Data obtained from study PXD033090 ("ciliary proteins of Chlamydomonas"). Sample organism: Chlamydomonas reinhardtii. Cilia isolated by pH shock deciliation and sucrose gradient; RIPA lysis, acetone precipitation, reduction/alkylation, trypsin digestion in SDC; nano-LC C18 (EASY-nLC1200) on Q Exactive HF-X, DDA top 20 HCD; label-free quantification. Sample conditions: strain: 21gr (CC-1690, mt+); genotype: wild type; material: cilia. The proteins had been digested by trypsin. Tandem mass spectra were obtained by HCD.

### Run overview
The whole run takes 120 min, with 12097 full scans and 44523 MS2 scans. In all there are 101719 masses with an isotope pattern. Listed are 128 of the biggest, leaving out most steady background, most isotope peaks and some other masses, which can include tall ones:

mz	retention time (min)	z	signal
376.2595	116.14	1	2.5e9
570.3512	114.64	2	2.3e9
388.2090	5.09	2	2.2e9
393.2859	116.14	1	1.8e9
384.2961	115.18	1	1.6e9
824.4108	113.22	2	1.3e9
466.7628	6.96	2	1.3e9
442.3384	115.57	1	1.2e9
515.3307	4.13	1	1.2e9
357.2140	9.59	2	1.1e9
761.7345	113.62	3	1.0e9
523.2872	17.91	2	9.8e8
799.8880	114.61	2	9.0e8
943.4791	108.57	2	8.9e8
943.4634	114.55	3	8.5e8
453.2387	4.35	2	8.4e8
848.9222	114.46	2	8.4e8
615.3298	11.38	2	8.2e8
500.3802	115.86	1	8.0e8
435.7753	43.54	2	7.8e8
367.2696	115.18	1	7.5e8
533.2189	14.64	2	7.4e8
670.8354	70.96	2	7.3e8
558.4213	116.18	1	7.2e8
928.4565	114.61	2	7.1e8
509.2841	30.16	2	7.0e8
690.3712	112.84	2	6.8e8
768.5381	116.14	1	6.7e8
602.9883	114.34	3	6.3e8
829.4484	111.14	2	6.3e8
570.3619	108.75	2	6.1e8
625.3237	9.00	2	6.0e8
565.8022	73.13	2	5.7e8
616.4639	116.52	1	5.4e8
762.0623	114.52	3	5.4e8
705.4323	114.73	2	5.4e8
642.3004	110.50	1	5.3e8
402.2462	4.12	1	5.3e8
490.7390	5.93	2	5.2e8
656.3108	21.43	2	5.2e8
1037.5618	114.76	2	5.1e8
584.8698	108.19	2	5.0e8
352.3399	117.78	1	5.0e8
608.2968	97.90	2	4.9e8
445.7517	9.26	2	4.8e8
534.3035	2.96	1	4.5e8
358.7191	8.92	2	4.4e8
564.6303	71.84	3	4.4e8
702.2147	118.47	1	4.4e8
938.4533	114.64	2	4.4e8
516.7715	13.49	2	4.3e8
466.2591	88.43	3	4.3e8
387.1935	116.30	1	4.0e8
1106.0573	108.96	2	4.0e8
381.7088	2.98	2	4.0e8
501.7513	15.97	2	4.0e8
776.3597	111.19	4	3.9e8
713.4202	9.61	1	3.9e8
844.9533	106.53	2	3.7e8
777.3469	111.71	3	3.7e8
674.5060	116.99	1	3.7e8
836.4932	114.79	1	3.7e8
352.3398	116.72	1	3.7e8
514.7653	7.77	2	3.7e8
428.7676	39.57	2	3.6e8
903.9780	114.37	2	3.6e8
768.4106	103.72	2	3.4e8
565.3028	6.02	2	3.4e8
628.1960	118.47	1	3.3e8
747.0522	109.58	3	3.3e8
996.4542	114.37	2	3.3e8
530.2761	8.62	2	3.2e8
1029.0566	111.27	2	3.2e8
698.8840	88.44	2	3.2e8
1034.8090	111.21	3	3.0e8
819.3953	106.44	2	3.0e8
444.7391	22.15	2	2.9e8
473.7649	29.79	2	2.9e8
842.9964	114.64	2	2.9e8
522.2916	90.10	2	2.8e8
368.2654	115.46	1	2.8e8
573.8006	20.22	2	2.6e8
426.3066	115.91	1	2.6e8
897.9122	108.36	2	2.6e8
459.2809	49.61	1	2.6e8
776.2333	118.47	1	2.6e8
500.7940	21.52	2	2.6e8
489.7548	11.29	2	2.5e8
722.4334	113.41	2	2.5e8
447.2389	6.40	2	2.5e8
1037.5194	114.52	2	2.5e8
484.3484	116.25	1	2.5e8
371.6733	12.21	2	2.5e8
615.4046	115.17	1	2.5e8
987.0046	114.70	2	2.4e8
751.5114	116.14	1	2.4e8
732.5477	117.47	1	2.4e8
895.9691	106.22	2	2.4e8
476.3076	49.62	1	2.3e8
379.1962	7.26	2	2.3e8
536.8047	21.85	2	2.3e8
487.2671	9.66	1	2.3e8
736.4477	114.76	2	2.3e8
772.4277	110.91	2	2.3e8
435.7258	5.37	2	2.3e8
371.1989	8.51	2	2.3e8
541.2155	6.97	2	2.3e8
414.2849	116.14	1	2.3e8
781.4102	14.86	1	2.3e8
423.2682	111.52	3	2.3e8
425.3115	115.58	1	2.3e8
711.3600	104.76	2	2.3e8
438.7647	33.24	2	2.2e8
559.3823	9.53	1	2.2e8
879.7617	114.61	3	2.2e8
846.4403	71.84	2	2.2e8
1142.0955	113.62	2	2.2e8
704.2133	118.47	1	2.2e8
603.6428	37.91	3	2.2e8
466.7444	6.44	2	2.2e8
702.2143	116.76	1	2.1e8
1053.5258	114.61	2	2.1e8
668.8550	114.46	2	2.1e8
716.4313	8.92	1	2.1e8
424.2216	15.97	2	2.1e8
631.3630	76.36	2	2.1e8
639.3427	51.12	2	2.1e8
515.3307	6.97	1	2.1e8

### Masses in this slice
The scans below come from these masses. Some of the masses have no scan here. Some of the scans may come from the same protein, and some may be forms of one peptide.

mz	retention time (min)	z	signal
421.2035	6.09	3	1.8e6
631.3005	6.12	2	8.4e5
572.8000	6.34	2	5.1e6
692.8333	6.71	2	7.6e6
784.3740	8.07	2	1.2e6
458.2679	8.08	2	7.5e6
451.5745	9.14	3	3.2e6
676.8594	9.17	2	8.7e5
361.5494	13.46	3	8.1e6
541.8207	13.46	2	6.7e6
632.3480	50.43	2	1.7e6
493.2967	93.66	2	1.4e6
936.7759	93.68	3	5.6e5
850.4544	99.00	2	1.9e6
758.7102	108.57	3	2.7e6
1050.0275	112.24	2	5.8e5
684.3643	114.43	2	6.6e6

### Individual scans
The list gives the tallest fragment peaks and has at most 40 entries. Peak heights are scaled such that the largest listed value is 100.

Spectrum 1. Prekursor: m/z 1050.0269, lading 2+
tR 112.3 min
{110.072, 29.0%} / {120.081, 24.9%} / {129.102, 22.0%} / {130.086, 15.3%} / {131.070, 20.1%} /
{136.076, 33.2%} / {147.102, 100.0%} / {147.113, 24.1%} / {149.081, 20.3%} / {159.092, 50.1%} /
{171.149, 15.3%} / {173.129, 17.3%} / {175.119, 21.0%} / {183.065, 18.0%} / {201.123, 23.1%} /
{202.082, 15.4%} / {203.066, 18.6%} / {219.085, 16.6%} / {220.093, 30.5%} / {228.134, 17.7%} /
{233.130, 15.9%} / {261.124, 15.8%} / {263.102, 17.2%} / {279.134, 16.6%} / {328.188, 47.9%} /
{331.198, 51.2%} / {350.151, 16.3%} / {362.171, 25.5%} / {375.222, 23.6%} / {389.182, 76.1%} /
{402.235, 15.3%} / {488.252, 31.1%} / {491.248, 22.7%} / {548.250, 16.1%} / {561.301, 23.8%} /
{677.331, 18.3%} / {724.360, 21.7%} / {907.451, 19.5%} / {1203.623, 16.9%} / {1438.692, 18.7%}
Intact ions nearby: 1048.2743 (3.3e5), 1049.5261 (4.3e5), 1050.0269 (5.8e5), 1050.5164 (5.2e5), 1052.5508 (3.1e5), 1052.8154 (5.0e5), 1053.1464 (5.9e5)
ID: FDVWLDALSGNHQAAAAPSK isolated at M+1 (favoured)
From: Uncharacterized protein (CHLRE_01g009850v5, A0A2K3E5B7), if the peptide is right
Peak assignments:
{110.072, 29.0%} <imm. H> / {120.081, 24.9%} <imm. F> / {129.102, 22.0%} <y1-H2O> / {130.086, 15.3%} <y1-NH3> / {131.070, 20.1%} <none> /
{136.076, 33.2%} <none> / {147.102, 100.0%} <none> / {147.113, 24.1%} <y1> / {149.081, 20.3%} <none> / {159.092, 50.1%} <imm. W> /
{171.149, 15.3%} <none> / {173.129, 17.3%} <none> / {175.119, 21.0%} <none> / {183.065, 18.0%} <none> / {201.123, 23.1%} <none> /
{202.082, 15.4%} <none> / {203.066, 18.6%} <none> / {219.085, 16.6%} <none> / {220.093, 30.5%} <none> / {228.134, 17.7%} <none> /
{233.130, 15.9%} <none> / {261.124, 15.8%} <none> / {263.102, 17.2%} <b2> / {279.134, 16.6%} <none> / {328.188, 47.9%} <none> /
{331.198, 51.2%} <y3> / {350.151, 16.3%} <none> / {362.171, 25.5%} <b3> / {375.222, 23.6%} <none> / {389.182, 76.1%} <none> /
{402.235, 15.3%} <y4> / {488.252, 31.1%} <none> / {491.248, 22.7%} <none> / {548.250, 16.1%} <b4> / {561.301, 23.8%} <none> /
{677.331, 18.3%} <none> / {724.360, 21.7%} <none> / {907.451, 19.5%} <none> / {1203.623, 16.9%} <none> / {1438.692, 18.7%} <none>

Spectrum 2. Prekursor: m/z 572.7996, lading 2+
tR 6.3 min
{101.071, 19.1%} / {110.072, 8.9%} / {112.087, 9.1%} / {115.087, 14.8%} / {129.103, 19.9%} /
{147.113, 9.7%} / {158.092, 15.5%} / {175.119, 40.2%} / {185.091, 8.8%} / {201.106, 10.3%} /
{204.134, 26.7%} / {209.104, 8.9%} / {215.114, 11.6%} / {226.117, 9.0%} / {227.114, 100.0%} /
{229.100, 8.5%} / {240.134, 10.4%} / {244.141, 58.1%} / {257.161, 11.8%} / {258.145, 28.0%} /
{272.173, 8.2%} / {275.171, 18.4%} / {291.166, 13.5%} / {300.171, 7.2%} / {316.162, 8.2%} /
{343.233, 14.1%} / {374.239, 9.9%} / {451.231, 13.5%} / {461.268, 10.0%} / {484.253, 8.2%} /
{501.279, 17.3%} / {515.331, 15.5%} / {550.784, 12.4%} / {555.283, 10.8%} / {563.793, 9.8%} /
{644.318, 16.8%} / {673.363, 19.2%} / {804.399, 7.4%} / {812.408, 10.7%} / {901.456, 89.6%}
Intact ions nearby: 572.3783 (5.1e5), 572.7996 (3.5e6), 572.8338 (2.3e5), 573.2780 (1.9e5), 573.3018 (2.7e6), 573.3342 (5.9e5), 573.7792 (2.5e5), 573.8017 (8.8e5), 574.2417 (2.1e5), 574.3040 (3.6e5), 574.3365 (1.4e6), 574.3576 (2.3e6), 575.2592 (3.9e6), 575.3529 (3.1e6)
ID: SRPMTAPATGR (secure)
From: Uncharacterized protein (CHLRE_01g009850v5, A0A2K3E5B7)
Peak assignments:
{101.071, 19.1%} <none> / {110.072, 8.9%} <none> / {112.087, 9.1%} <imm. R-NH3> / {115.087, 14.8%} <none> / {129.103, 19.9%} <none> /
{147.113, 9.7%} <none> / {158.092, 15.5%} <y1-NH3> / {175.119, 40.2%} <y1> / {185.091, 8.8%} <none> / {201.106, 10.3%} <internal PM-CO> /
{204.134, 26.7%} <none> / {209.104, 8.9%} <none> / {215.114, 11.6%} <y2-NH3> / {226.117, 9.0%} <none> / {227.114, 100.0%} <b2-NH3> /
{229.100, 8.5%} <internal PM> / {240.134, 10.4%} <internal APA> / {244.141, 58.1%} <b2> / {257.161, 11.8%} <none> / {258.145, 28.0%} <none> /
{272.173, 8.2%} <none> / {275.171, 18.4%} <none> / {291.166, 13.5%} <none> / {300.171, 7.2%} <none> / {316.162, 8.2%} <y3-NH3> /
{343.233, 14.1%} <none> / {374.239, 9.9%} <none> / {451.231, 13.5%} <y9^2> / {461.268, 10.0%} <none> / {484.253, 8.2%} <y5-NH3> /
{501.279, 17.3%} <y5> / {515.331, 15.5%} <none> / {550.784, 12.4%} <none> / {555.283, 10.8%} <y6-NH3> / {563.793, 9.8%} <p-H2O^2> /
{644.318, 16.8%} <b6> / {673.363, 19.2%} <y7> / {804.399, 7.4%} <y8> / {812.408, 10.7%} <b8> / {901.456, 89.6%} <y9>

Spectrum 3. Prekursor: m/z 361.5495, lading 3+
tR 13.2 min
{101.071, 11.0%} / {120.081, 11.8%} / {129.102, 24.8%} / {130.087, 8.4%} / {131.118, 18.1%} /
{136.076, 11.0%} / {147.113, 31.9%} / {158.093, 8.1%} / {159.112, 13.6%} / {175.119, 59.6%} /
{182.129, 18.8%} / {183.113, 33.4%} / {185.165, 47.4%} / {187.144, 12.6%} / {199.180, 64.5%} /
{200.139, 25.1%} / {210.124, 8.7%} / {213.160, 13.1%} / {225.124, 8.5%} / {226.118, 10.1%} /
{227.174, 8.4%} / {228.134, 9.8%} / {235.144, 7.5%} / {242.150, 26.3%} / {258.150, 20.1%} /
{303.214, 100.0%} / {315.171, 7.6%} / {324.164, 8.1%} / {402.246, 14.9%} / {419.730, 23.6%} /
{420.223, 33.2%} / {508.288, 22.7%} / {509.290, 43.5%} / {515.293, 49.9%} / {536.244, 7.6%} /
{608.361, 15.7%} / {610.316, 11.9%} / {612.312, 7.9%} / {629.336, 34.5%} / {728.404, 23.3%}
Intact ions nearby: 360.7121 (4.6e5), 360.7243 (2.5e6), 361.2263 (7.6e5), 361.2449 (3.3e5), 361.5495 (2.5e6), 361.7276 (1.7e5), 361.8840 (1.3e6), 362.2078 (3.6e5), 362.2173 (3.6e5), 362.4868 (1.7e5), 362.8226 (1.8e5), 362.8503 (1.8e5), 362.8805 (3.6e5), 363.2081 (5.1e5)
ID: LLQVNPDKR (secure)
From: cGMP-dependent protein kinase (CPKG1, Q695H0)
Peak assignments:
{101.071, 11.0%} <imm. Q> / {120.081, 11.8%} <none> / {129.102, 24.8%} <none> / {130.087, 8.4%} <none> / {131.118, 18.1%} <none> /
{136.076, 11.0%} <none> / {147.113, 31.9%} <none> / {158.093, 8.1%} <y1-NH3> / {159.112, 13.6%} <none> / {175.119, 59.6%} <y1> /
{182.129, 18.8%} <none> / {183.113, 33.4%} <none> / {185.165, 47.4%} <none> / {187.144, 12.6%} <none> / {199.180, 64.5%} <a2> /
{200.139, 25.1%} <internal QV-CO> / {210.124, 8.7%} <none> / {213.160, 13.1%} <none> / {225.124, 8.5%} <none> / {226.118, 10.1%} <none> /
{227.174, 8.4%} <b2> / {228.134, 9.8%} <internal QV> / {235.144, 7.5%} <none> / {242.150, 26.3%} <internal LQ> / {258.150, 20.1%} <y4^2> /
{303.214, 100.0%} <y2> / {315.171, 7.6%} <y5^2> / {324.164, 8.1%} <none> / {402.246, 14.9%} <none> / {419.730, 23.6%} <y7-H2O^2> /
{420.223, 33.2%} <y7-NH3^2> / {508.288, 22.7%} <none> / {509.290, 43.5%} <none> / {515.293, 49.9%} <y4> / {536.244, 7.6%} <none> /
{608.361, 15.7%} <none> / {610.316, 11.9%} <none> / {612.312, 7.9%} <y5-NH3> / {629.336, 34.5%} <y5> / {728.404, 23.3%} <y6>

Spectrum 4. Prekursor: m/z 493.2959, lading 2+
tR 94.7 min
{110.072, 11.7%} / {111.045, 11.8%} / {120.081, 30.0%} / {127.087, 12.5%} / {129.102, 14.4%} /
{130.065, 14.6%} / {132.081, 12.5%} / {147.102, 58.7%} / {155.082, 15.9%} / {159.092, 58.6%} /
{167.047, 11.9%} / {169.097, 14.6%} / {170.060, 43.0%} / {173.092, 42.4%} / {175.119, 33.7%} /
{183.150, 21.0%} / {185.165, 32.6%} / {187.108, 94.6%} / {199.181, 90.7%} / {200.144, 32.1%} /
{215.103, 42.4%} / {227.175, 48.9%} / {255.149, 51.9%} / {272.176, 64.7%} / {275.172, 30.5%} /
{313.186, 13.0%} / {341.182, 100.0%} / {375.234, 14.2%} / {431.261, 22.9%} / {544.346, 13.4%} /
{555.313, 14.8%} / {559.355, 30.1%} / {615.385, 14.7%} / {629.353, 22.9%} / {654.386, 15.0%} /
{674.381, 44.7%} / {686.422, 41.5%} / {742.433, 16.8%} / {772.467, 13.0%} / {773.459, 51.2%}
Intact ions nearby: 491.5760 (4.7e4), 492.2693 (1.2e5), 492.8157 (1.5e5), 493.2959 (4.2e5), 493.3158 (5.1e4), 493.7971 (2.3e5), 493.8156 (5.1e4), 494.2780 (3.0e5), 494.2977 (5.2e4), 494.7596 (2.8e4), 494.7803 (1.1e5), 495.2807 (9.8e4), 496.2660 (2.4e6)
ID: WLAALGVAGK (secure)
From: Uncharacterized protein (CHLRE_01g009850v5, A0A2K3E5B7)
Peak assignments:
{110.072, 11.7%} <none> / {111.045, 11.8%} <none> / {120.081, 30.0%} <none> / {127.087, 12.5%} <none> / {129.102, 14.4%} <y1-H2O> /
{130.065, 14.6%} <none> / {132.081, 12.5%} <none> / {147.102, 58.7%} <none> / {155.082, 15.9%} <none> / {159.092, 58.6%} <imm. W> /
{167.047, 11.9%} <none> / {169.097, 14.6%} <none> / {170.060, 43.0%} <none> / {173.092, 42.4%} <none> / {175.119, 33.7%} <none> /
{183.150, 21.0%} <none> / {185.165, 32.6%} <none> / {187.108, 94.6%} <y2-NH3> / {199.181, 90.7%} <none> / {200.144, 32.1%} <none> /
{215.103, 42.4%} <none> / {227.175, 48.9%} <none> / {255.149, 51.9%} <none> / {272.176, 64.7%} <a2> / {275.172, 30.5%} <y3> /
{313.186, 13.0%} <internal AALG> / {341.182, 100.0%} <none> / {375.234, 14.2%} <none> / {431.261, 22.9%} <y5> / {544.346, 13.4%} <y6> /
{555.313, 14.8%} <none> / {559.355, 30.1%} <none> / {615.385, 14.7%} <y7> / {629.353, 22.9%} <none> / {654.386, 15.0%} <none> /
{674.381, 44.7%} <none> / {686.422, 41.5%} <y8> / {742.433, 16.8%} <none> / {772.467, 13.0%} <none> / {773.459, 51.2%} <none>

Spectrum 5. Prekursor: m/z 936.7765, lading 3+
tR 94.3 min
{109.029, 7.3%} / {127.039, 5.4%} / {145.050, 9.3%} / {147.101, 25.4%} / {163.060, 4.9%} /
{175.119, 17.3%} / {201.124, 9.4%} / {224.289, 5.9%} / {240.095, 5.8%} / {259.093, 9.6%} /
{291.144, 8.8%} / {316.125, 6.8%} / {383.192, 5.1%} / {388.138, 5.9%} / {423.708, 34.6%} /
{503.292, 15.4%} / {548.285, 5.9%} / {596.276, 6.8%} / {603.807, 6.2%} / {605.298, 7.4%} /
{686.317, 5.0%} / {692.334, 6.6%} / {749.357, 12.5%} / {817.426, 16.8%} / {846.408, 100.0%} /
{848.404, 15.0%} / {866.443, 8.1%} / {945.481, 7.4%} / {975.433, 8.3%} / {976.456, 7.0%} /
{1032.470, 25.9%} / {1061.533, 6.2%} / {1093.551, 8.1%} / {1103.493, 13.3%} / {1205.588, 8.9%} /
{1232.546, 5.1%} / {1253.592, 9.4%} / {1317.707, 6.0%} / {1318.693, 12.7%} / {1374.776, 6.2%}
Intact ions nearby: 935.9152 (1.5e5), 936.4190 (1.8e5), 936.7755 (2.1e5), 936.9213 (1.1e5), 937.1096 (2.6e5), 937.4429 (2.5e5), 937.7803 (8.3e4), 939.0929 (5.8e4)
ID: GGLGSSHPPASLSGIEEEAGEPGSGGTGASR (probable)
From: Uncharacterized protein (CHLRE_01g009850v5, A0A2K3E5B7)
Peak assignments:
{109.029, 7.3%} <none> / {127.039, 5.4%} <none> / {145.050, 9.3%} <none> / {147.101, 25.4%} <none> / {163.060, 4.9%} <none> /
{175.119, 17.3%} <y1> / {201.124, 9.4%} <internal SL> / {224.289, 5.9%} <none> / {240.095, 5.8%} <none> / {259.093, 9.6%} <internal EE> /
{291.144, 8.8%} <none> / {316.125, 6.8%} <none> / {383.192, 5.1%} <none> / {388.138, 5.9%} <internal EEE> / {423.708, 34.6%} <y10^2> /
{503.292, 15.4%} <none> / {548.285, 5.9%} <y6> / {596.276, 6.8%} <b7> / {603.807, 6.2%} <none> / {605.298, 7.4%} <y7> /
{686.317, 5.0%} <none> / {692.334, 6.6%} <y8> / {749.357, 12.5%} <y9> / {817.426, 16.8%} <none> / {846.408, 100.0%} <y10> /
{848.404, 15.0%} <none> / {866.443, 8.1%} <none> / {945.481, 7.4%} <none> / {975.433, 8.3%} <y11> / {976.456, 7.0%} <none> /
{1032.470, 25.9%} <y12> / {1061.533, 6.2%} <b12> / {1093.551, 8.1%} <none> / {1103.493, 13.3%} <y13> / {1205.588, 8.9%} <b14> /
{1232.546, 5.1%} <y14> / {1253.592, 9.4%} <y27-H2O^2> / {1317.707, 6.0%} <none> / {1318.693, 12.7%} <b15> / {1374.776, 6.2%} <none>

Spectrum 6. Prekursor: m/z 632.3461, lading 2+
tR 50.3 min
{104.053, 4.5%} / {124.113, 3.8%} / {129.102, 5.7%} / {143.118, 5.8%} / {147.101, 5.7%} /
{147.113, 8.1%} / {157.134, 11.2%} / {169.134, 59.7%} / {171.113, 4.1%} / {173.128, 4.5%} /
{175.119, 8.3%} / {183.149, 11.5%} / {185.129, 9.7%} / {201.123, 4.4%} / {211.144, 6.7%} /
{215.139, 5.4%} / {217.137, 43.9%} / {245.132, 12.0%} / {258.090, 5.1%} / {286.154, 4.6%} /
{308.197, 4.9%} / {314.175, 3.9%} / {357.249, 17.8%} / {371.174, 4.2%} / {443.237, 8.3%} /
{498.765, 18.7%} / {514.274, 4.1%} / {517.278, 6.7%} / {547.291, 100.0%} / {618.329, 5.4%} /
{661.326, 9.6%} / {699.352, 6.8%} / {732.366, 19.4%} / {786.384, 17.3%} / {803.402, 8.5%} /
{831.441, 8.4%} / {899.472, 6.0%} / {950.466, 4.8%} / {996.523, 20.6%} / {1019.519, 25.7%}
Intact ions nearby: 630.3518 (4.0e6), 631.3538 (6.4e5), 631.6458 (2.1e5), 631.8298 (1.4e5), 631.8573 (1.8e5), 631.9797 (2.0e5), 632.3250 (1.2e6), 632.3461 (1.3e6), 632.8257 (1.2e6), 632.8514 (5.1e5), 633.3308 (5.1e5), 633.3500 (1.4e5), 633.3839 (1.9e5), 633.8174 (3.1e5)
ID: GLPPLSGQAPGGGR (secure)
From: Uncharacterized protein (CHLRE_01g009850v5, A0A2K3E5B7)
Peak assignments:
{104.053, 4.5%} <none> / {124.113, 3.8%} <none> / {129.102, 5.7%} <none> / {143.118, 5.8%} <a2> / {147.101, 5.7%} <none> /
{147.113, 8.1%} <none> / {157.134, 11.2%} <none> / {169.134, 59.7%} <none> / {171.113, 4.1%} <b2> / {173.128, 4.5%} <none> /
{175.119, 8.3%} <y1> / {183.149, 11.5%} <none> / {185.129, 9.7%} <none> / {201.123, 4.4%} <none> / {211.144, 6.7%} <none> /
{215.139, 5.4%} <none> / {217.137, 43.9%} <none> / {245.132, 12.0%} <none> / {258.090, 5.1%} <none> / {286.154, 4.6%} <none> /
{308.197, 4.9%} <internal LPP> / {314.175, 3.9%} <none> / {357.249, 17.8%} <none> / {371.174, 4.2%} <none> / {443.237, 8.3%} <y5> /
{498.765, 18.7%} <y11^2> / {514.274, 4.1%} <y6> / {517.278, 6.7%} <none> / {547.291, 100.0%} <y12^2> / {618.329, 5.4%} <none> /
{661.326, 9.6%} <none> / {699.352, 6.8%} <y8> / {732.366, 19.4%} <none> / {786.384, 17.3%} <y9> / {803.402, 8.5%} <none> /
{831.441, 8.4%} <none> / {899.472, 6.0%} <y10> / {950.466, 4.8%} <none> / {996.523, 20.6%} <y11> / {1019.519, 25.7%} <none>

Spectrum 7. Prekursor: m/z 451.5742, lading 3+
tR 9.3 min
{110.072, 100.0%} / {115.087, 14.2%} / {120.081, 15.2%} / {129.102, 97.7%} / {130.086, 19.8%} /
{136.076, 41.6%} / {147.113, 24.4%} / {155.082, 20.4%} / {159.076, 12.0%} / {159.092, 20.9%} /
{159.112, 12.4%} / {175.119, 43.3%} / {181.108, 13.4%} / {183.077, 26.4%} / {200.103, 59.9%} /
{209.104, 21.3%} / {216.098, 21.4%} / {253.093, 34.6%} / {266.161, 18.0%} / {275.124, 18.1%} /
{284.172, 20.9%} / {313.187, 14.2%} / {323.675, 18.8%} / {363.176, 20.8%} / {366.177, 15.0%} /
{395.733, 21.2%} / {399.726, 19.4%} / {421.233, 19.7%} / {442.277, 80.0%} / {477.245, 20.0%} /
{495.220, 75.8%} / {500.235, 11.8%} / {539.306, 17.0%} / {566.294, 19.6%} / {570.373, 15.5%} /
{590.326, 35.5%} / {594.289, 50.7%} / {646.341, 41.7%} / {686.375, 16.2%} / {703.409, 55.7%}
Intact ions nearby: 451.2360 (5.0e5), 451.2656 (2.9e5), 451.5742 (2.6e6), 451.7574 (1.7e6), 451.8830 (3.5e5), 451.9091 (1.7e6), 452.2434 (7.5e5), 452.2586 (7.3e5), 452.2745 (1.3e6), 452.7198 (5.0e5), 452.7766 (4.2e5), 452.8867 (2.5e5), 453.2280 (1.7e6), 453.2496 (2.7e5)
ID: HDLEVLPQHHK (secure)
From: Uncharacterized protein (CHLRE_01g009850v5, A0A2K3E5B7)
Peak assignments:
{110.072, 100.0%} <imm. H> / {115.087, 14.2%} <none> / {120.081, 15.2%} <none> / {129.102, 97.7%} <y1-H2O> / {130.086, 19.8%} <y1-NH3> /
{136.076, 41.6%} <none> / {147.113, 24.4%} <y1> / {155.082, 20.4%} <none> / {159.076, 12.0%} <none> / {159.092, 20.9%} <none> /
{159.112, 12.4%} <none> / {175.119, 43.3%} <none> / {181.108, 13.4%} <none> / {183.077, 26.4%} <none> / {200.103, 59.9%} <none> /
{209.104, 21.3%} <none> / {216.098, 21.4%} <none> / {253.093, 34.6%} <b2> / {266.161, 18.0%} <y2-H2O> / {275.124, 18.1%} <none> /
{284.172, 20.9%} <y2> / {313.187, 14.2%} <none> / {323.675, 18.8%} <y5^2> / {363.176, 20.8%} <internal PQH> / {366.177, 15.0%} <b3> /
{395.733, 21.2%} <none> / {399.726, 19.4%} <none> / {421.233, 19.7%} <y3> / {442.277, 80.0%} <none> / {477.245, 20.0%} <none> /
{495.220, 75.8%} <b4> / {500.235, 11.8%} <internal PQHH> / {539.306, 17.0%} <none> / {566.294, 19.6%} <a5> / {570.373, 15.5%} <none> /
{590.326, 35.5%} <none> / {594.289, 50.7%} <b5> / {646.341, 41.7%} <y5> / {686.375, 16.2%} <none> / {703.409, 55.7%} <none>

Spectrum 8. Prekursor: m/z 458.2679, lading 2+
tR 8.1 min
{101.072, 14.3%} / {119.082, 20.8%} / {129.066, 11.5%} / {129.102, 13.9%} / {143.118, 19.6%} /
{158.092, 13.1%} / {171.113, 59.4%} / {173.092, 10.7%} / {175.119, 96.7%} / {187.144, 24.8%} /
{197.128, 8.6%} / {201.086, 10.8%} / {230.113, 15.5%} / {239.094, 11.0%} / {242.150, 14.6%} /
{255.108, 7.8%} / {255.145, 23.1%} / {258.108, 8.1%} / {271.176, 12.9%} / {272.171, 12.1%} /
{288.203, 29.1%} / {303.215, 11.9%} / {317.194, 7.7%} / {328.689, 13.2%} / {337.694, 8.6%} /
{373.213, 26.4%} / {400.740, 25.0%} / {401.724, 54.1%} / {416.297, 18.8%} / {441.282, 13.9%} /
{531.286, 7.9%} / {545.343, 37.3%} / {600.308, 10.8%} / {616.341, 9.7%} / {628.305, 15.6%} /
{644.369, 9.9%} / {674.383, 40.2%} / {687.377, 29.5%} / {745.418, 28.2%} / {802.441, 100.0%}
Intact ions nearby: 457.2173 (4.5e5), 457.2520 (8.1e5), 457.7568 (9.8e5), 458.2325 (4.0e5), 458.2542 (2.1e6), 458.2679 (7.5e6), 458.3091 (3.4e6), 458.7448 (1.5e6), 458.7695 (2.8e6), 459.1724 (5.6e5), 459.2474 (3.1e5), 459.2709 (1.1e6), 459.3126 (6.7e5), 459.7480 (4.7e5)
ID: LGAEEIKR (secure)
From: cGMP-dependent protein kinase (CPKG1, Q695H0)
Peak assignments:
{101.072, 14.3%} <internal GA-CO> / {119.082, 20.8%} <none> / {129.066, 11.5%} <internal GA> / {129.102, 13.9%} <none> / {143.118, 19.6%} <a2> /
{158.092, 13.1%} <y1-NH3> / {171.113, 59.4%} <b2> / {173.092, 10.7%} <internal AE-CO> / {175.119, 96.7%} <y1> / {187.144, 24.8%} <none> /
{197.128, 8.6%} <none> / {201.086, 10.8%} <internal AE> / {230.113, 15.5%} <none> / {239.094, 11.0%} <none> / {242.150, 14.6%} <b3> /
{255.108, 7.8%} <none> / {255.145, 23.1%} <none> / {258.108, 8.1%} <internal GAE> / {271.176, 12.9%} <none> / {272.171, 12.1%} <none> /
{288.203, 29.1%} <none> / {303.215, 11.9%} <y2> / {317.194, 7.7%} <none> / {328.689, 13.2%} <y5-H2O^2> / {337.694, 8.6%} <y5^2> /
{373.213, 26.4%} <y6^2> / {400.740, 25.0%} <none> / {401.724, 54.1%} <y7^2> / {416.297, 18.8%} <y3> / {441.282, 13.9%} <none> /
{531.286, 7.9%} <none> / {545.343, 37.3%} <y4> / {600.308, 10.8%} <none> / {616.341, 9.7%} <none> / {628.305, 15.6%} <none> /
{644.369, 9.9%} <none> / {674.383, 40.2%} <y5> / {687.377, 29.5%} <none> / {745.418, 28.2%} <y6> / {802.441, 100.0%} <y7>

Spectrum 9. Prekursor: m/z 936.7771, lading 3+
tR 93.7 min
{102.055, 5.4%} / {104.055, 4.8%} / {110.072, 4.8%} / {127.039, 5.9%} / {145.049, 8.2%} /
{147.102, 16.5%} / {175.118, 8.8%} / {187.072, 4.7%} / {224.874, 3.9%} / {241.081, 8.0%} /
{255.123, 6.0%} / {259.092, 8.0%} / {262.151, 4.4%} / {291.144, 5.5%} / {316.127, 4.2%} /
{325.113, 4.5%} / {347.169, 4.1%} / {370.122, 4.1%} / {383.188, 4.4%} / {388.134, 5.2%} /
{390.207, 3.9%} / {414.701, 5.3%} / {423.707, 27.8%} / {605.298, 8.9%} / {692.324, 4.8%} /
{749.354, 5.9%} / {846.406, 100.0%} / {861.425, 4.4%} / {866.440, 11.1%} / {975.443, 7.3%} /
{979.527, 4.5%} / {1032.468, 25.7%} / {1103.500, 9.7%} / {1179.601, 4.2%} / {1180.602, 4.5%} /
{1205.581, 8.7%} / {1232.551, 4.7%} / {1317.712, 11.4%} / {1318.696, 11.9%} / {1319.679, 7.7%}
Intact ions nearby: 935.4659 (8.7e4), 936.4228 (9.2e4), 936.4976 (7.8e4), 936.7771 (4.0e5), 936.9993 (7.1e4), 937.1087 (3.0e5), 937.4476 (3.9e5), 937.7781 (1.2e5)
Same precursor as scan 5. Shared peaks include scan 5's y8, y9, y10, y10^2, y11, y12, y13 and y14.
ID: GGLGSSHPPASLSGIEEEAGEPGSGGTGASR (secure)
From: Uncharacterized protein (CHLRE_01g009850v5, A0A2K3E5B7)
Peak assignments:
{102.055, 5.4%} <imm. E> / {104.055, 4.8%} <none> / {110.072, 4.8%} <imm. H> / {127.039, 5.9%} <none> / {145.049, 8.2%} <none> /
{147.102, 16.5%} <none> / {175.118, 8.8%} <y1> / {187.072, 4.7%} <internal GE> / {224.874, 3.9%} <none> / {241.081, 8.0%} <internal EE-H2O> /
{255.123, 6.0%} <none> / {259.092, 8.0%} <internal EE> / {262.151, 4.4%} <y2> / {291.144, 5.5%} <none> / {316.127, 4.2%} <none> /
{325.113, 4.5%} <none> / {347.169, 4.1%} <b8^2> / {370.122, 4.1%} <internal EEE-H2O> / {383.188, 4.4%} <none> / {388.134, 5.2%} <internal EEE> /
{390.207, 3.9%} <y4> / {414.701, 5.3%} <y10-H2O^2> / {423.707, 27.8%} <y10^2> / {605.298, 8.9%} <y7> / {692.324, 4.8%} <y8> /
{749.354, 5.9%} <y9> / {846.406, 100.0%} <y10> / {861.425, 4.4%} <b10> / {866.440, 11.1%} <none> / {975.443, 7.3%} <y11> /
{979.527, 4.5%} <none> / {1032.468, 25.7%} <y12> / {1103.500, 9.7%} <y13> / {1179.601, 4.2%} <none> / {1180.602, 4.5%} <none> /
{1205.581, 8.7%} <b14> / {1232.551, 4.7%} <y14> / {1317.712, 11.4%} <none> / {1318.696, 11.9%} <none> / {1319.679, 7.7%} <none>

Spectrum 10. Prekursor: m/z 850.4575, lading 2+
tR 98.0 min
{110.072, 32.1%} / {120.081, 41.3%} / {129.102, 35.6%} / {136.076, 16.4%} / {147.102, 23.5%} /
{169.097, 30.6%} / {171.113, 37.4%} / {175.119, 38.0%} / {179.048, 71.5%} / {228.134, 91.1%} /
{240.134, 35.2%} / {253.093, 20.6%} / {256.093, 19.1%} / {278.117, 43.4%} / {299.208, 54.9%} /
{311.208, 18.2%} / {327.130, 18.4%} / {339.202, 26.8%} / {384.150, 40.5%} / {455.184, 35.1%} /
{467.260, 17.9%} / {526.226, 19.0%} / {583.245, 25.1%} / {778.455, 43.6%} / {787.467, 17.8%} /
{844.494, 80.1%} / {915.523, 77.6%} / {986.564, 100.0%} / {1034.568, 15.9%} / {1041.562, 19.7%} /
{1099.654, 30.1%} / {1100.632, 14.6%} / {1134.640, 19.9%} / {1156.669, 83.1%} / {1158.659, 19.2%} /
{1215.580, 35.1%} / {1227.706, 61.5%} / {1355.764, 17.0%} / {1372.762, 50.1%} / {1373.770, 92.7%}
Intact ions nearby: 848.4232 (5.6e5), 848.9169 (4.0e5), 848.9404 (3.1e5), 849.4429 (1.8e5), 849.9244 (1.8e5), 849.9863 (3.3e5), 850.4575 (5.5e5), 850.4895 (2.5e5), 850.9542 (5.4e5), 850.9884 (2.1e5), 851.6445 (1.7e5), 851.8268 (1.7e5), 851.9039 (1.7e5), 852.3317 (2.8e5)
ID: EGSAGAAGLAAGPSLTTIR (secure)
From: Uncharacterized protein (CHLRE_01g009850v5, A0A2K3E5B7)
Peak assignments:
{110.072, 32.1%} <none> / {120.081, 41.3%} <none> / {129.102, 35.6%} <none> / {136.076, 16.4%} <none> / {147.102, 23.5%} <none> /
{169.097, 30.6%} <none> / {171.113, 37.4%} <internal GL> / {175.119, 38.0%} <y1> / {179.048, 71.5%} <none> / {228.134, 91.1%} <none> /
{240.134, 35.2%} <none> / {253.093, 20.6%} <none> / {256.093, 19.1%} <b3-H2O> / {278.117, 43.4%} <none> / {299.208, 54.9%} <none> /
{311.208, 18.2%} <none> / {327.130, 18.4%} <b4-H2O> / {339.202, 26.8%} <none> / {384.150, 40.5%} <b5-H2O> / {455.184, 35.1%} <b6-H2O> /
{467.260, 17.9%} <none> / {526.226, 19.0%} <b7-H2O> / {583.245, 25.1%} <b8-H2O> / {778.455, 43.6%} <none> / {787.467, 17.8%} <y7> /
{844.494, 80.1%} <y8> / {915.523, 77.6%} <y9> / {986.564, 100.0%} <y10> / {1034.568, 15.9%} <none> / {1041.562, 19.7%} <none> /
{1099.654, 30.1%} <y11> / {1100.632, 14.6%} <none> / {1134.640, 19.9%} <none> / {1156.669, 83.1%} <y12> / {1158.659, 19.2%} <none> /
{1215.580, 35.1%} <none> / {1227.706, 61.5%} <y13> / {1355.764, 17.0%} <y15> / {1372.762, 50.1%} <none> / {1373.770, 92.7%} <none>

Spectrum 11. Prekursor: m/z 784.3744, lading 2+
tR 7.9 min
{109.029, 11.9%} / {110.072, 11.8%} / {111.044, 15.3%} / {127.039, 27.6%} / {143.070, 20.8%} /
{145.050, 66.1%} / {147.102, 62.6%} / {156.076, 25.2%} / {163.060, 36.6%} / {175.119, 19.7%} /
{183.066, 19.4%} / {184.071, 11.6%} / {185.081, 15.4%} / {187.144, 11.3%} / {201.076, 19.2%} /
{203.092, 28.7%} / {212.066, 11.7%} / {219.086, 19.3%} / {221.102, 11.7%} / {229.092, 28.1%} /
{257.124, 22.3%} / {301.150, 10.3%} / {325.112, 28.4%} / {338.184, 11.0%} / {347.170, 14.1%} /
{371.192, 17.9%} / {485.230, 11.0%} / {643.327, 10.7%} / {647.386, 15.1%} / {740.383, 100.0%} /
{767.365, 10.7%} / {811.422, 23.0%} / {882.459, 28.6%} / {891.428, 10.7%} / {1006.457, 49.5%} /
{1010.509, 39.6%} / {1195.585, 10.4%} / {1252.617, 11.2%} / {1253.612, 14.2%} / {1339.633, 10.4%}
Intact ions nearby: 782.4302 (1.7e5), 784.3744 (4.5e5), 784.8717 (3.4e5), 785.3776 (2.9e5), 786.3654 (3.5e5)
ID: NNSGGGAGAAAPPAHYR (secure)
From: Uncharacterized protein (CHLRE_01g009850v5, A0A2K3E5B7)
Peak assignments:
{109.029, 11.9%} <none> / {110.072, 11.8%} <imm. H> / {111.044, 15.3%} <none> / {127.039, 27.6%} <none> / {143.070, 20.8%} <none> /
{145.050, 66.1%} <none> / {147.102, 62.6%} <none> / {156.076, 25.2%} <none> / {163.060, 36.6%} <none> / {175.119, 19.7%} <y1> /
{183.066, 19.4%} <none> / {184.071, 11.6%} <none> / {185.081, 15.4%} <none> / {187.144, 11.3%} <none> / {201.076, 19.2%} <none> /
{203.092, 28.7%} <none> / {212.066, 11.7%} <b2-NH3> / {219.086, 19.3%} <none> / {221.102, 11.7%} <none> / {229.092, 28.1%} <b2> /
{257.124, 22.3%} <internal GAGA> / {301.150, 10.3%} <none> / {325.112, 28.4%} <none> / {338.184, 11.0%} <y2> / {347.170, 14.1%} <none> /
{371.192, 17.9%} <none> / {485.230, 11.0%} <none> / {643.327, 10.7%} <y5> / {647.386, 15.1%} <none> / {740.383, 100.0%} <y6> /
{767.365, 10.7%} <none> / {811.422, 23.0%} <y7> / {882.459, 28.6%} <y8> / {891.428, 10.7%} <none> / {1006.457, 49.5%} <none> /
{1010.509, 39.6%} <y10> / {1195.585, 10.4%} <y13> / {1252.617, 11.2%} <y14> / {1253.612, 14.2%} <y14+i> / {1339.633, 10.4%} <y15>

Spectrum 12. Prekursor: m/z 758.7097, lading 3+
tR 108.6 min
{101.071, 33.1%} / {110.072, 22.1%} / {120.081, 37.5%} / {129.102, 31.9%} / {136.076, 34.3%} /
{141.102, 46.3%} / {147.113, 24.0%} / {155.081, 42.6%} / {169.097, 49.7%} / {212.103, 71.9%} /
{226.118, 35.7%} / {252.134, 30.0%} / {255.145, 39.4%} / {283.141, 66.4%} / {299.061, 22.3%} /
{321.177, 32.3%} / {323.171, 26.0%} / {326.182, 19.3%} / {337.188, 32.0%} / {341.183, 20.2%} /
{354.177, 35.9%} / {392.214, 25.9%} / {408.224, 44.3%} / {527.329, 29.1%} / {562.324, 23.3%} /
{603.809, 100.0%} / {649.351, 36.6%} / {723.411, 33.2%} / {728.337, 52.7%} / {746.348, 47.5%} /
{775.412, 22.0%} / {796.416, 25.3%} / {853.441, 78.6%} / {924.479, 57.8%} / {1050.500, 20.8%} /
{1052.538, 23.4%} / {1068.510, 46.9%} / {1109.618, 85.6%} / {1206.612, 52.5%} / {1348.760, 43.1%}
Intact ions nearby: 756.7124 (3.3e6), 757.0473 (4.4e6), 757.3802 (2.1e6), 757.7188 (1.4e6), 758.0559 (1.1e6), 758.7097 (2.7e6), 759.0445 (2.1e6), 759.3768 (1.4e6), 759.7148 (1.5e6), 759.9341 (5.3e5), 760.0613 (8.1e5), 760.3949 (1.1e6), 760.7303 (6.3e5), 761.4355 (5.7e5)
ID: TPQFGGASPPGAPGGAAGFSGLASSK (probable)
From: Uncharacterized protein (CHLRE_01g009850v5, A0A2K3E5B7)
Peak assignments:
{101.071, 33.1%} <imm. Q> / {110.072, 22.1%} <none> / {120.081, 37.5%} <imm. F> / {129.102, 31.9%} <y1-H2O> / {136.076, 34.3%} <none> /
{141.102, 46.3%} <internal AP-CO> / {147.113, 24.0%} <y1> / {155.081, 42.6%} <internal PG> / {169.097, 49.7%} <internal AP> / {212.103, 71.9%} <internal PGG> /
{226.118, 35.7%} <internal PQ> / {252.134, 30.0%} <internal PPG> / {255.145, 39.4%} <none> / {283.141, 66.4%} <internal GAPG> / {299.061, 22.3%} <none> /
{321.177, 32.3%} <y3> / {323.171, 26.0%} <internal PPGA> / {326.182, 19.3%} <none> / {337.188, 32.0%} <none> / {341.183, 20.2%} <none> /
{354.177, 35.9%} <internal PGGAA> / {392.214, 25.9%} <y4> / {408.224, 44.3%} <none> / {527.329, 29.1%} <none> / {562.324, 23.3%} <y6> /
{603.809, 100.0%} <y14^2> / {649.351, 36.6%} <y7> / {723.411, 33.2%} <none> / {728.337, 52.7%} <b8-H2O> / {746.348, 47.5%} <b8> /
{775.412, 22.0%} <none> / {796.416, 25.3%} <y8> / {853.441, 78.6%} <y9> / {924.479, 57.8%} <y10> / {1050.500, 20.8%} <b12-H2O> /
{1052.538, 23.4%} <y12> / {1068.510, 46.9%} <b12> / {1109.618, 85.6%} <none> / {1206.612, 52.5%} <y14> / {1348.760, 43.1%} <none>

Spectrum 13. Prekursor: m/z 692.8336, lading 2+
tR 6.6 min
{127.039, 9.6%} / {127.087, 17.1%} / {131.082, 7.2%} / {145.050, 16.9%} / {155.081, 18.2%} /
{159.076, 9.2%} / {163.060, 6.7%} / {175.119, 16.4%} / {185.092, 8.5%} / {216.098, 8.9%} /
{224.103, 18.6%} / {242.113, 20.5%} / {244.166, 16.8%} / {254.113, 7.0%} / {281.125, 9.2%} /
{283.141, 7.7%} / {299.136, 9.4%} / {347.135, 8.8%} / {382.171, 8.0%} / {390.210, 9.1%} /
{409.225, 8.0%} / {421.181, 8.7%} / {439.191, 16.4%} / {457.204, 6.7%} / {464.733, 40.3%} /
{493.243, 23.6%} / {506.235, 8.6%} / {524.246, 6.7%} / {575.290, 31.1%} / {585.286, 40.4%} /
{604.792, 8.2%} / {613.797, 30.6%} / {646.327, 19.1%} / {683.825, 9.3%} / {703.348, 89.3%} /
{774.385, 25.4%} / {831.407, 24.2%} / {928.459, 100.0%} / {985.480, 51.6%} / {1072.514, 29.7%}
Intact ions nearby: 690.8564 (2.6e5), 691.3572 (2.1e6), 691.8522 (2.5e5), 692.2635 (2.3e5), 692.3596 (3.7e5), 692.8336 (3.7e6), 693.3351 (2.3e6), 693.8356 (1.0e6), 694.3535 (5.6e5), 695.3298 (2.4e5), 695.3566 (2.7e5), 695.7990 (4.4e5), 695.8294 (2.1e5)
ID: SAGPSGPGAGAGGAGGTR (secure)
From: Uncharacterized protein (CHLRE_01g009850v5, A0A2K3E5B7)
Peak assignments:
{127.039, 9.6%} <none> / {127.087, 17.1%} <internal GP-CO> / {131.082, 7.2%} <a2> / {145.050, 16.9%} <none> / {155.081, 18.2%} <internal GP> /
{159.076, 9.2%} <b2> / {163.060, 6.7%} <none> / {175.119, 16.4%} <y1> / {185.092, 8.5%} <internal PS> / {216.098, 8.9%} <b3> /
{224.103, 18.6%} <internal GPS-H2O> / {242.113, 20.5%} <internal GPS> / {244.166, 16.8%} <none> / {254.113, 7.0%} <none> / {281.125, 9.2%} <none> /
{283.141, 7.7%} <internal GPGA> / {299.136, 9.4%} <internal GPSG> / {347.135, 8.8%} <none> / {382.171, 8.0%} <b5-H2O> / {390.210, 9.1%} <y4> /
{409.225, 8.0%} <none> / {421.181, 8.7%} <none> / {439.191, 16.4%} <b6-H2O> / {457.204, 6.7%} <b6> / {464.733, 40.3%} <y12^2> /
{493.243, 23.6%} <y13^2> / {506.235, 8.6%} <none> / {524.246, 6.7%} <none> / {575.290, 31.1%} <y7> / {585.286, 40.4%} <y15^2> /
{604.792, 8.2%} <y16-H2O^2> / {613.797, 30.6%} <y16^2> / {646.327, 19.1%} <y8> / {683.825, 9.3%} <p-H2O^2> / {703.348, 89.3%} <y9> /
{774.385, 25.4%} <y10> / {831.407, 24.2%} <y11> / {928.459, 100.0%} <y12> / {985.480, 51.6%} <y13> / {1072.514, 29.7%} <y14>

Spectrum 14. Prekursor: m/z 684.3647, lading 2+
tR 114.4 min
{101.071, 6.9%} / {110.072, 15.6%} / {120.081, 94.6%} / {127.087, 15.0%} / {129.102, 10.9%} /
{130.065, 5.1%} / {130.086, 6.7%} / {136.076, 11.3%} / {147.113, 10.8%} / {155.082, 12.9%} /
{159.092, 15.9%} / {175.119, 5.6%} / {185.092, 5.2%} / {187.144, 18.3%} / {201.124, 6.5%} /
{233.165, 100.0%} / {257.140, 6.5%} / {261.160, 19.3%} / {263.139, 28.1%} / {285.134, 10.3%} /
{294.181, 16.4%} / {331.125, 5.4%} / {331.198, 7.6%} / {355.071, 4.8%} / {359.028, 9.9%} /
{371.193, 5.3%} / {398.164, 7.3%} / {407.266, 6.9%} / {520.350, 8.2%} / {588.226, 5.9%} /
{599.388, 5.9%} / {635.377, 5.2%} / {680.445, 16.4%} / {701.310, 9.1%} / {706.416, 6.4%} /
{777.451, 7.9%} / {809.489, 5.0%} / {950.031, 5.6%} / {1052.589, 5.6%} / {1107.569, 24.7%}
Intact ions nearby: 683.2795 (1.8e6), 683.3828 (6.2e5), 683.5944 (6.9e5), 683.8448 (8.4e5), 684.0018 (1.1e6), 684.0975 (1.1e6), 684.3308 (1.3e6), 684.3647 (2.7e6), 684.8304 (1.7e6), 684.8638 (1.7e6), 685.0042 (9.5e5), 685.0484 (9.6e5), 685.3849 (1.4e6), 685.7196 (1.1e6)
ID: FISDQAADLIFK (secure)
From: cGMP-dependent protein kinase (CPKG1, Q695H0)
Peak assignments:
{101.071, 6.9%} <imm. Q> / {110.072, 15.6%} <none> / {120.081, 94.6%} <imm. F> / {127.087, 15.0%} <none> / {129.102, 10.9%} <y1-H2O> /
{130.065, 5.1%} <none> / {130.086, 6.7%} <y1-NH3> / {136.076, 11.3%} <none> / {147.113, 10.8%} <y1> / {155.082, 12.9%} <none> /
{159.092, 15.9%} <none> / {175.119, 5.6%} <none> / {185.092, 5.2%} <none> / {187.144, 18.3%} <none> / {201.124, 6.5%} <internal IS> /
{233.165, 100.0%} <a2> / {257.140, 6.5%} <none> / {261.160, 19.3%} <b2> / {263.139, 28.1%} <none> / {285.134, 10.3%} <none> /
{294.181, 16.4%} <y2> / {331.125, 5.4%} <internal SDQ> / {331.198, 7.6%} <none> / {355.071, 4.8%} <none> / {359.028, 9.9%} <none> /
{371.193, 5.3%} <internal AADL> / {398.164, 7.3%} <none> / {407.266, 6.9%} <y3> / {520.350, 8.2%} <y4> / {588.226, 5.9%} <none> /
{599.388, 5.9%} <none> / {635.377, 5.2%} <y5> / {680.445, 16.4%} <none> / {701.310, 9.1%} <none> / {706.416, 6.4%} <y6> /
{777.451, 7.9%} <y7> / {809.489, 5.0%} <none> / {950.031, 5.6%} <none> / {1052.589, 5.6%} <none> / {1107.569, 24.7%} <y10>

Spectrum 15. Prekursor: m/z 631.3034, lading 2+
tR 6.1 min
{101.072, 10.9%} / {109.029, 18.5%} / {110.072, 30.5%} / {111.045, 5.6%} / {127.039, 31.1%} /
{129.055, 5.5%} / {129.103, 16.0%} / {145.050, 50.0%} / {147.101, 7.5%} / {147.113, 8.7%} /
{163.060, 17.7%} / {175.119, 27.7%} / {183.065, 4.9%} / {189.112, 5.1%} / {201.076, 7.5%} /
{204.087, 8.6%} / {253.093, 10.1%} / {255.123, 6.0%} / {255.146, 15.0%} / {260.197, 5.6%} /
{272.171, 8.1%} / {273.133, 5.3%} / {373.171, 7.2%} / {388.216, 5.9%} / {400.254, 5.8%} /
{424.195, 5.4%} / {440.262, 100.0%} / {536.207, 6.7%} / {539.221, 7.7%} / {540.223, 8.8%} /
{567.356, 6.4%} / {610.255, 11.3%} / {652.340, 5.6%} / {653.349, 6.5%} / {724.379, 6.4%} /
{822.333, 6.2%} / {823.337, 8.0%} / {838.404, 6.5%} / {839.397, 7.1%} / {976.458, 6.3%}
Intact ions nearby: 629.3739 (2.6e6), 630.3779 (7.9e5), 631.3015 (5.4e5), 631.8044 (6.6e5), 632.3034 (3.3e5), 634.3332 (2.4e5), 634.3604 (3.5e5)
ID: ASQHDAPDPAPR (secure)
From: Uncharacterized protein (CHLRE_01g009850v5, A0A2K3E5B7)
Peak assignments:
{101.072, 10.9%} <imm. Q> / {109.029, 18.5%} <none> / {110.072, 30.5%} <imm. H> / {111.045, 5.6%} <none> / {127.039, 31.1%} <none> /
{129.055, 5.5%} <none> / {129.103, 16.0%} <none> / {145.050, 50.0%} <none> / {147.101, 7.5%} <none> / {147.113, 8.7%} <none> /
{163.060, 17.7%} <none> / {175.119, 27.7%} <y1> / {183.065, 4.9%} <none> / {189.112, 5.1%} <none> / {201.076, 7.5%} <none> /
{204.087, 8.6%} <none> / {253.093, 10.1%} <internal HD> / {255.123, 6.0%} <none> / {255.146, 15.0%} <y2-NH3> / {260.197, 5.6%} <none> /
{272.171, 8.1%} <y2> / {273.133, 5.3%} <none> / {373.171, 7.2%} <none> / {388.216, 5.9%} <none> / {400.254, 5.8%} <none> /
{424.195, 5.4%} <b4> / {440.262, 100.0%} <y4> / {536.207, 6.7%} <none> / {539.221, 7.7%} <b5> / {540.223, 8.8%} <none> /
{567.356, 6.4%} <none> / {610.255, 11.3%} <b6> / {652.340, 5.6%} <y6> / {653.349, 6.5%} <none> / {724.379, 6.4%} <none> /
{822.333, 6.2%} <b8> / {823.337, 8.0%} <none> / {838.404, 6.5%} <y8> / {839.397, 7.1%} <none> / {976.458, 6.3%} <none>

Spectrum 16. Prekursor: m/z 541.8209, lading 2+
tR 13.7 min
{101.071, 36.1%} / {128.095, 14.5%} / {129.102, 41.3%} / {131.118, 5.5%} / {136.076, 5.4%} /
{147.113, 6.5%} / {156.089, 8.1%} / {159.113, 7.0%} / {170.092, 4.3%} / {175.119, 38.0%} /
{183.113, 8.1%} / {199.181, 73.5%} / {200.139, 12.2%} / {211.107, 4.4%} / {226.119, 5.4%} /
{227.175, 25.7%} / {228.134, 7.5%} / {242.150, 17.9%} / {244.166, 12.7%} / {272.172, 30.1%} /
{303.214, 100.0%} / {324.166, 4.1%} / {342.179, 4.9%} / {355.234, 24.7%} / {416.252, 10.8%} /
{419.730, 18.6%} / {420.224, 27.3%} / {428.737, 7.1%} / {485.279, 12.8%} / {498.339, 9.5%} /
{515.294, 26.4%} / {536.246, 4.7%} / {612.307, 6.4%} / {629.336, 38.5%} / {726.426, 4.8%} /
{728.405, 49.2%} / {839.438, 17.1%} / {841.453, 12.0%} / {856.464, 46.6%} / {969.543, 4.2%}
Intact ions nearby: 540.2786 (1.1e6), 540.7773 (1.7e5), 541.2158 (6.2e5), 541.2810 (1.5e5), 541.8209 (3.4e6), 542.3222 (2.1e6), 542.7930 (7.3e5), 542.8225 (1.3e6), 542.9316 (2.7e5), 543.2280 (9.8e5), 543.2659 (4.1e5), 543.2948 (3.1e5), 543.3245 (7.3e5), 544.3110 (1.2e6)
The same neutral mass as scan 3, in a different charge state and at about the same time. Recurring here: that scan's b2, y1, y2, y4, y5 and y6.
ID: LLQVNPDKR (secure)
From: cGMP-dependent protein kinase (CPKG1, Q695H0)
Peak assignments:
{101.071, 36.1%} <imm. Q> / {128.095, 14.5%} <none> / {129.102, 41.3%} <none> / {131.118, 5.5%} <none> / {136.076, 5.4%} <none> /
{147.113, 6.5%} <none> / {156.089, 8.1%} <none> / {159.113, 7.0%} <none> / {170.092, 4.3%} <none> / {175.119, 38.0%} <y1> /
{183.113, 8.1%} <none> / {199.181, 73.5%} <a2> / {200.139, 12.2%} <internal QV-CO> / {211.107, 4.4%} <none> / {226.119, 5.4%} <none> /
{227.175, 25.7%} <b2> / {228.134, 7.5%} <internal QV> / {242.150, 17.9%} <internal LQ> / {244.166, 12.7%} <none> / {272.172, 30.1%} <none> /
{303.214, 100.0%} <y2> / {324.166, 4.1%} <none> / {342.179, 4.9%} <internal QVN> / {355.234, 24.7%} <b3> / {416.252, 10.8%} <none> /
{419.730, 18.6%} <y7-H2O^2> / {420.224, 27.3%} <y7-NH3^2> / {428.737, 7.1%} <y7^2> / {485.279, 12.8%} <y8^2> / {498.339, 9.5%} <none> /
{515.294, 26.4%} <y4> / {536.246, 4.7%} <none> / {612.307, 6.4%} <y5-NH3> / {629.336, 38.5%} <y5> / {726.426, 4.8%} <none> /
{728.405, 49.2%} <y6> / {839.438, 17.1%} <y7-NH3> / {841.453, 12.0%} <none> / {856.464, 46.6%} <y7> / {969.543, 4.2%} <y8>

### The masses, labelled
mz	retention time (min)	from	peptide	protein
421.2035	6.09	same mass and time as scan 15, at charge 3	ASQHDAPDPAPR	Uncharacterized protein (A0A2K3E5B7)
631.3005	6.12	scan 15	ASQHDAPDPAPR	Uncharacterized protein (A0A2K3E5B7)
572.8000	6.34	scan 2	SRPMTAPATGR	Uncharacterized protein (A0A2K3E5B7)
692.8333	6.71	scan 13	SAGPSGPGAGAGGAGGTR	Uncharacterized protein (A0A2K3E5B7)
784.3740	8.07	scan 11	NNSGGGAGAAAPPAHYR	Uncharacterized protein (A0A2K3E5B7)
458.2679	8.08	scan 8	LGAEEIKR	CPKG1
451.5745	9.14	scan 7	HDLEVLPQHHK	Uncharacterized protein (A0A2K3E5B7)
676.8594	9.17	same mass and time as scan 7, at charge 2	HDLEVLPQHHK	Uncharacterized protein (A0A2K3E5B7)
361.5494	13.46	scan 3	LLQVNPDKR	CPKG1
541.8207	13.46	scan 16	LLQVNPDKR	CPKG1
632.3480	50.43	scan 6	GLPPLSGQAPGGGR	Uncharacterized protein (A0A2K3E5B7)
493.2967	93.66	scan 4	WLAALGVAGK	Uncharacterized protein (A0A2K3E5B7)
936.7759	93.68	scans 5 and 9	GGLGSSHPPASLSGIEEEAGEPGSGGTGASR	Uncharacterized protein (A0A2K3E5B7)
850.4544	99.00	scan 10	EGSAGAAGLAAGPSLTTIR	Uncharacterized protein (A0A2K3E5B7)
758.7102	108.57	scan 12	TPQFGGASPPGAPGGAAGFSGLASSK	Uncharacterized protein (A0A2K3E5B7)
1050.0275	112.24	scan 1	FDVWLDALSGNHQAAAAPSK isolated at M+1 (uncertain)	Uncharacterized protein (A0A2K3E5B7), if the peptide is right
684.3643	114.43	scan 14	FISDQAADLIFK	CPKG1

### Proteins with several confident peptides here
- Scans 2, 4, 5, 6, 7, 9, 10, 11, 12, 13 and 15: 10 peptides of Uncharacterized protein (CHLRE_01g009850v5, A0A2K3E5B7). These scans cover residues 83-94, 140-170, 511-521, 581-599, 648-661, 747-757, 884-893, 1019-1036, 1087-1112 and 1114-1130 of its 1216 residues. Scan 1 may belong here too.
- Scans 3, 8, 14 and 16: 3 peptides of cGMP-dependent protein kinase (CPKG1, Q695H0). These scans cover residues 924-944 and 951-958 of its 1027 residues.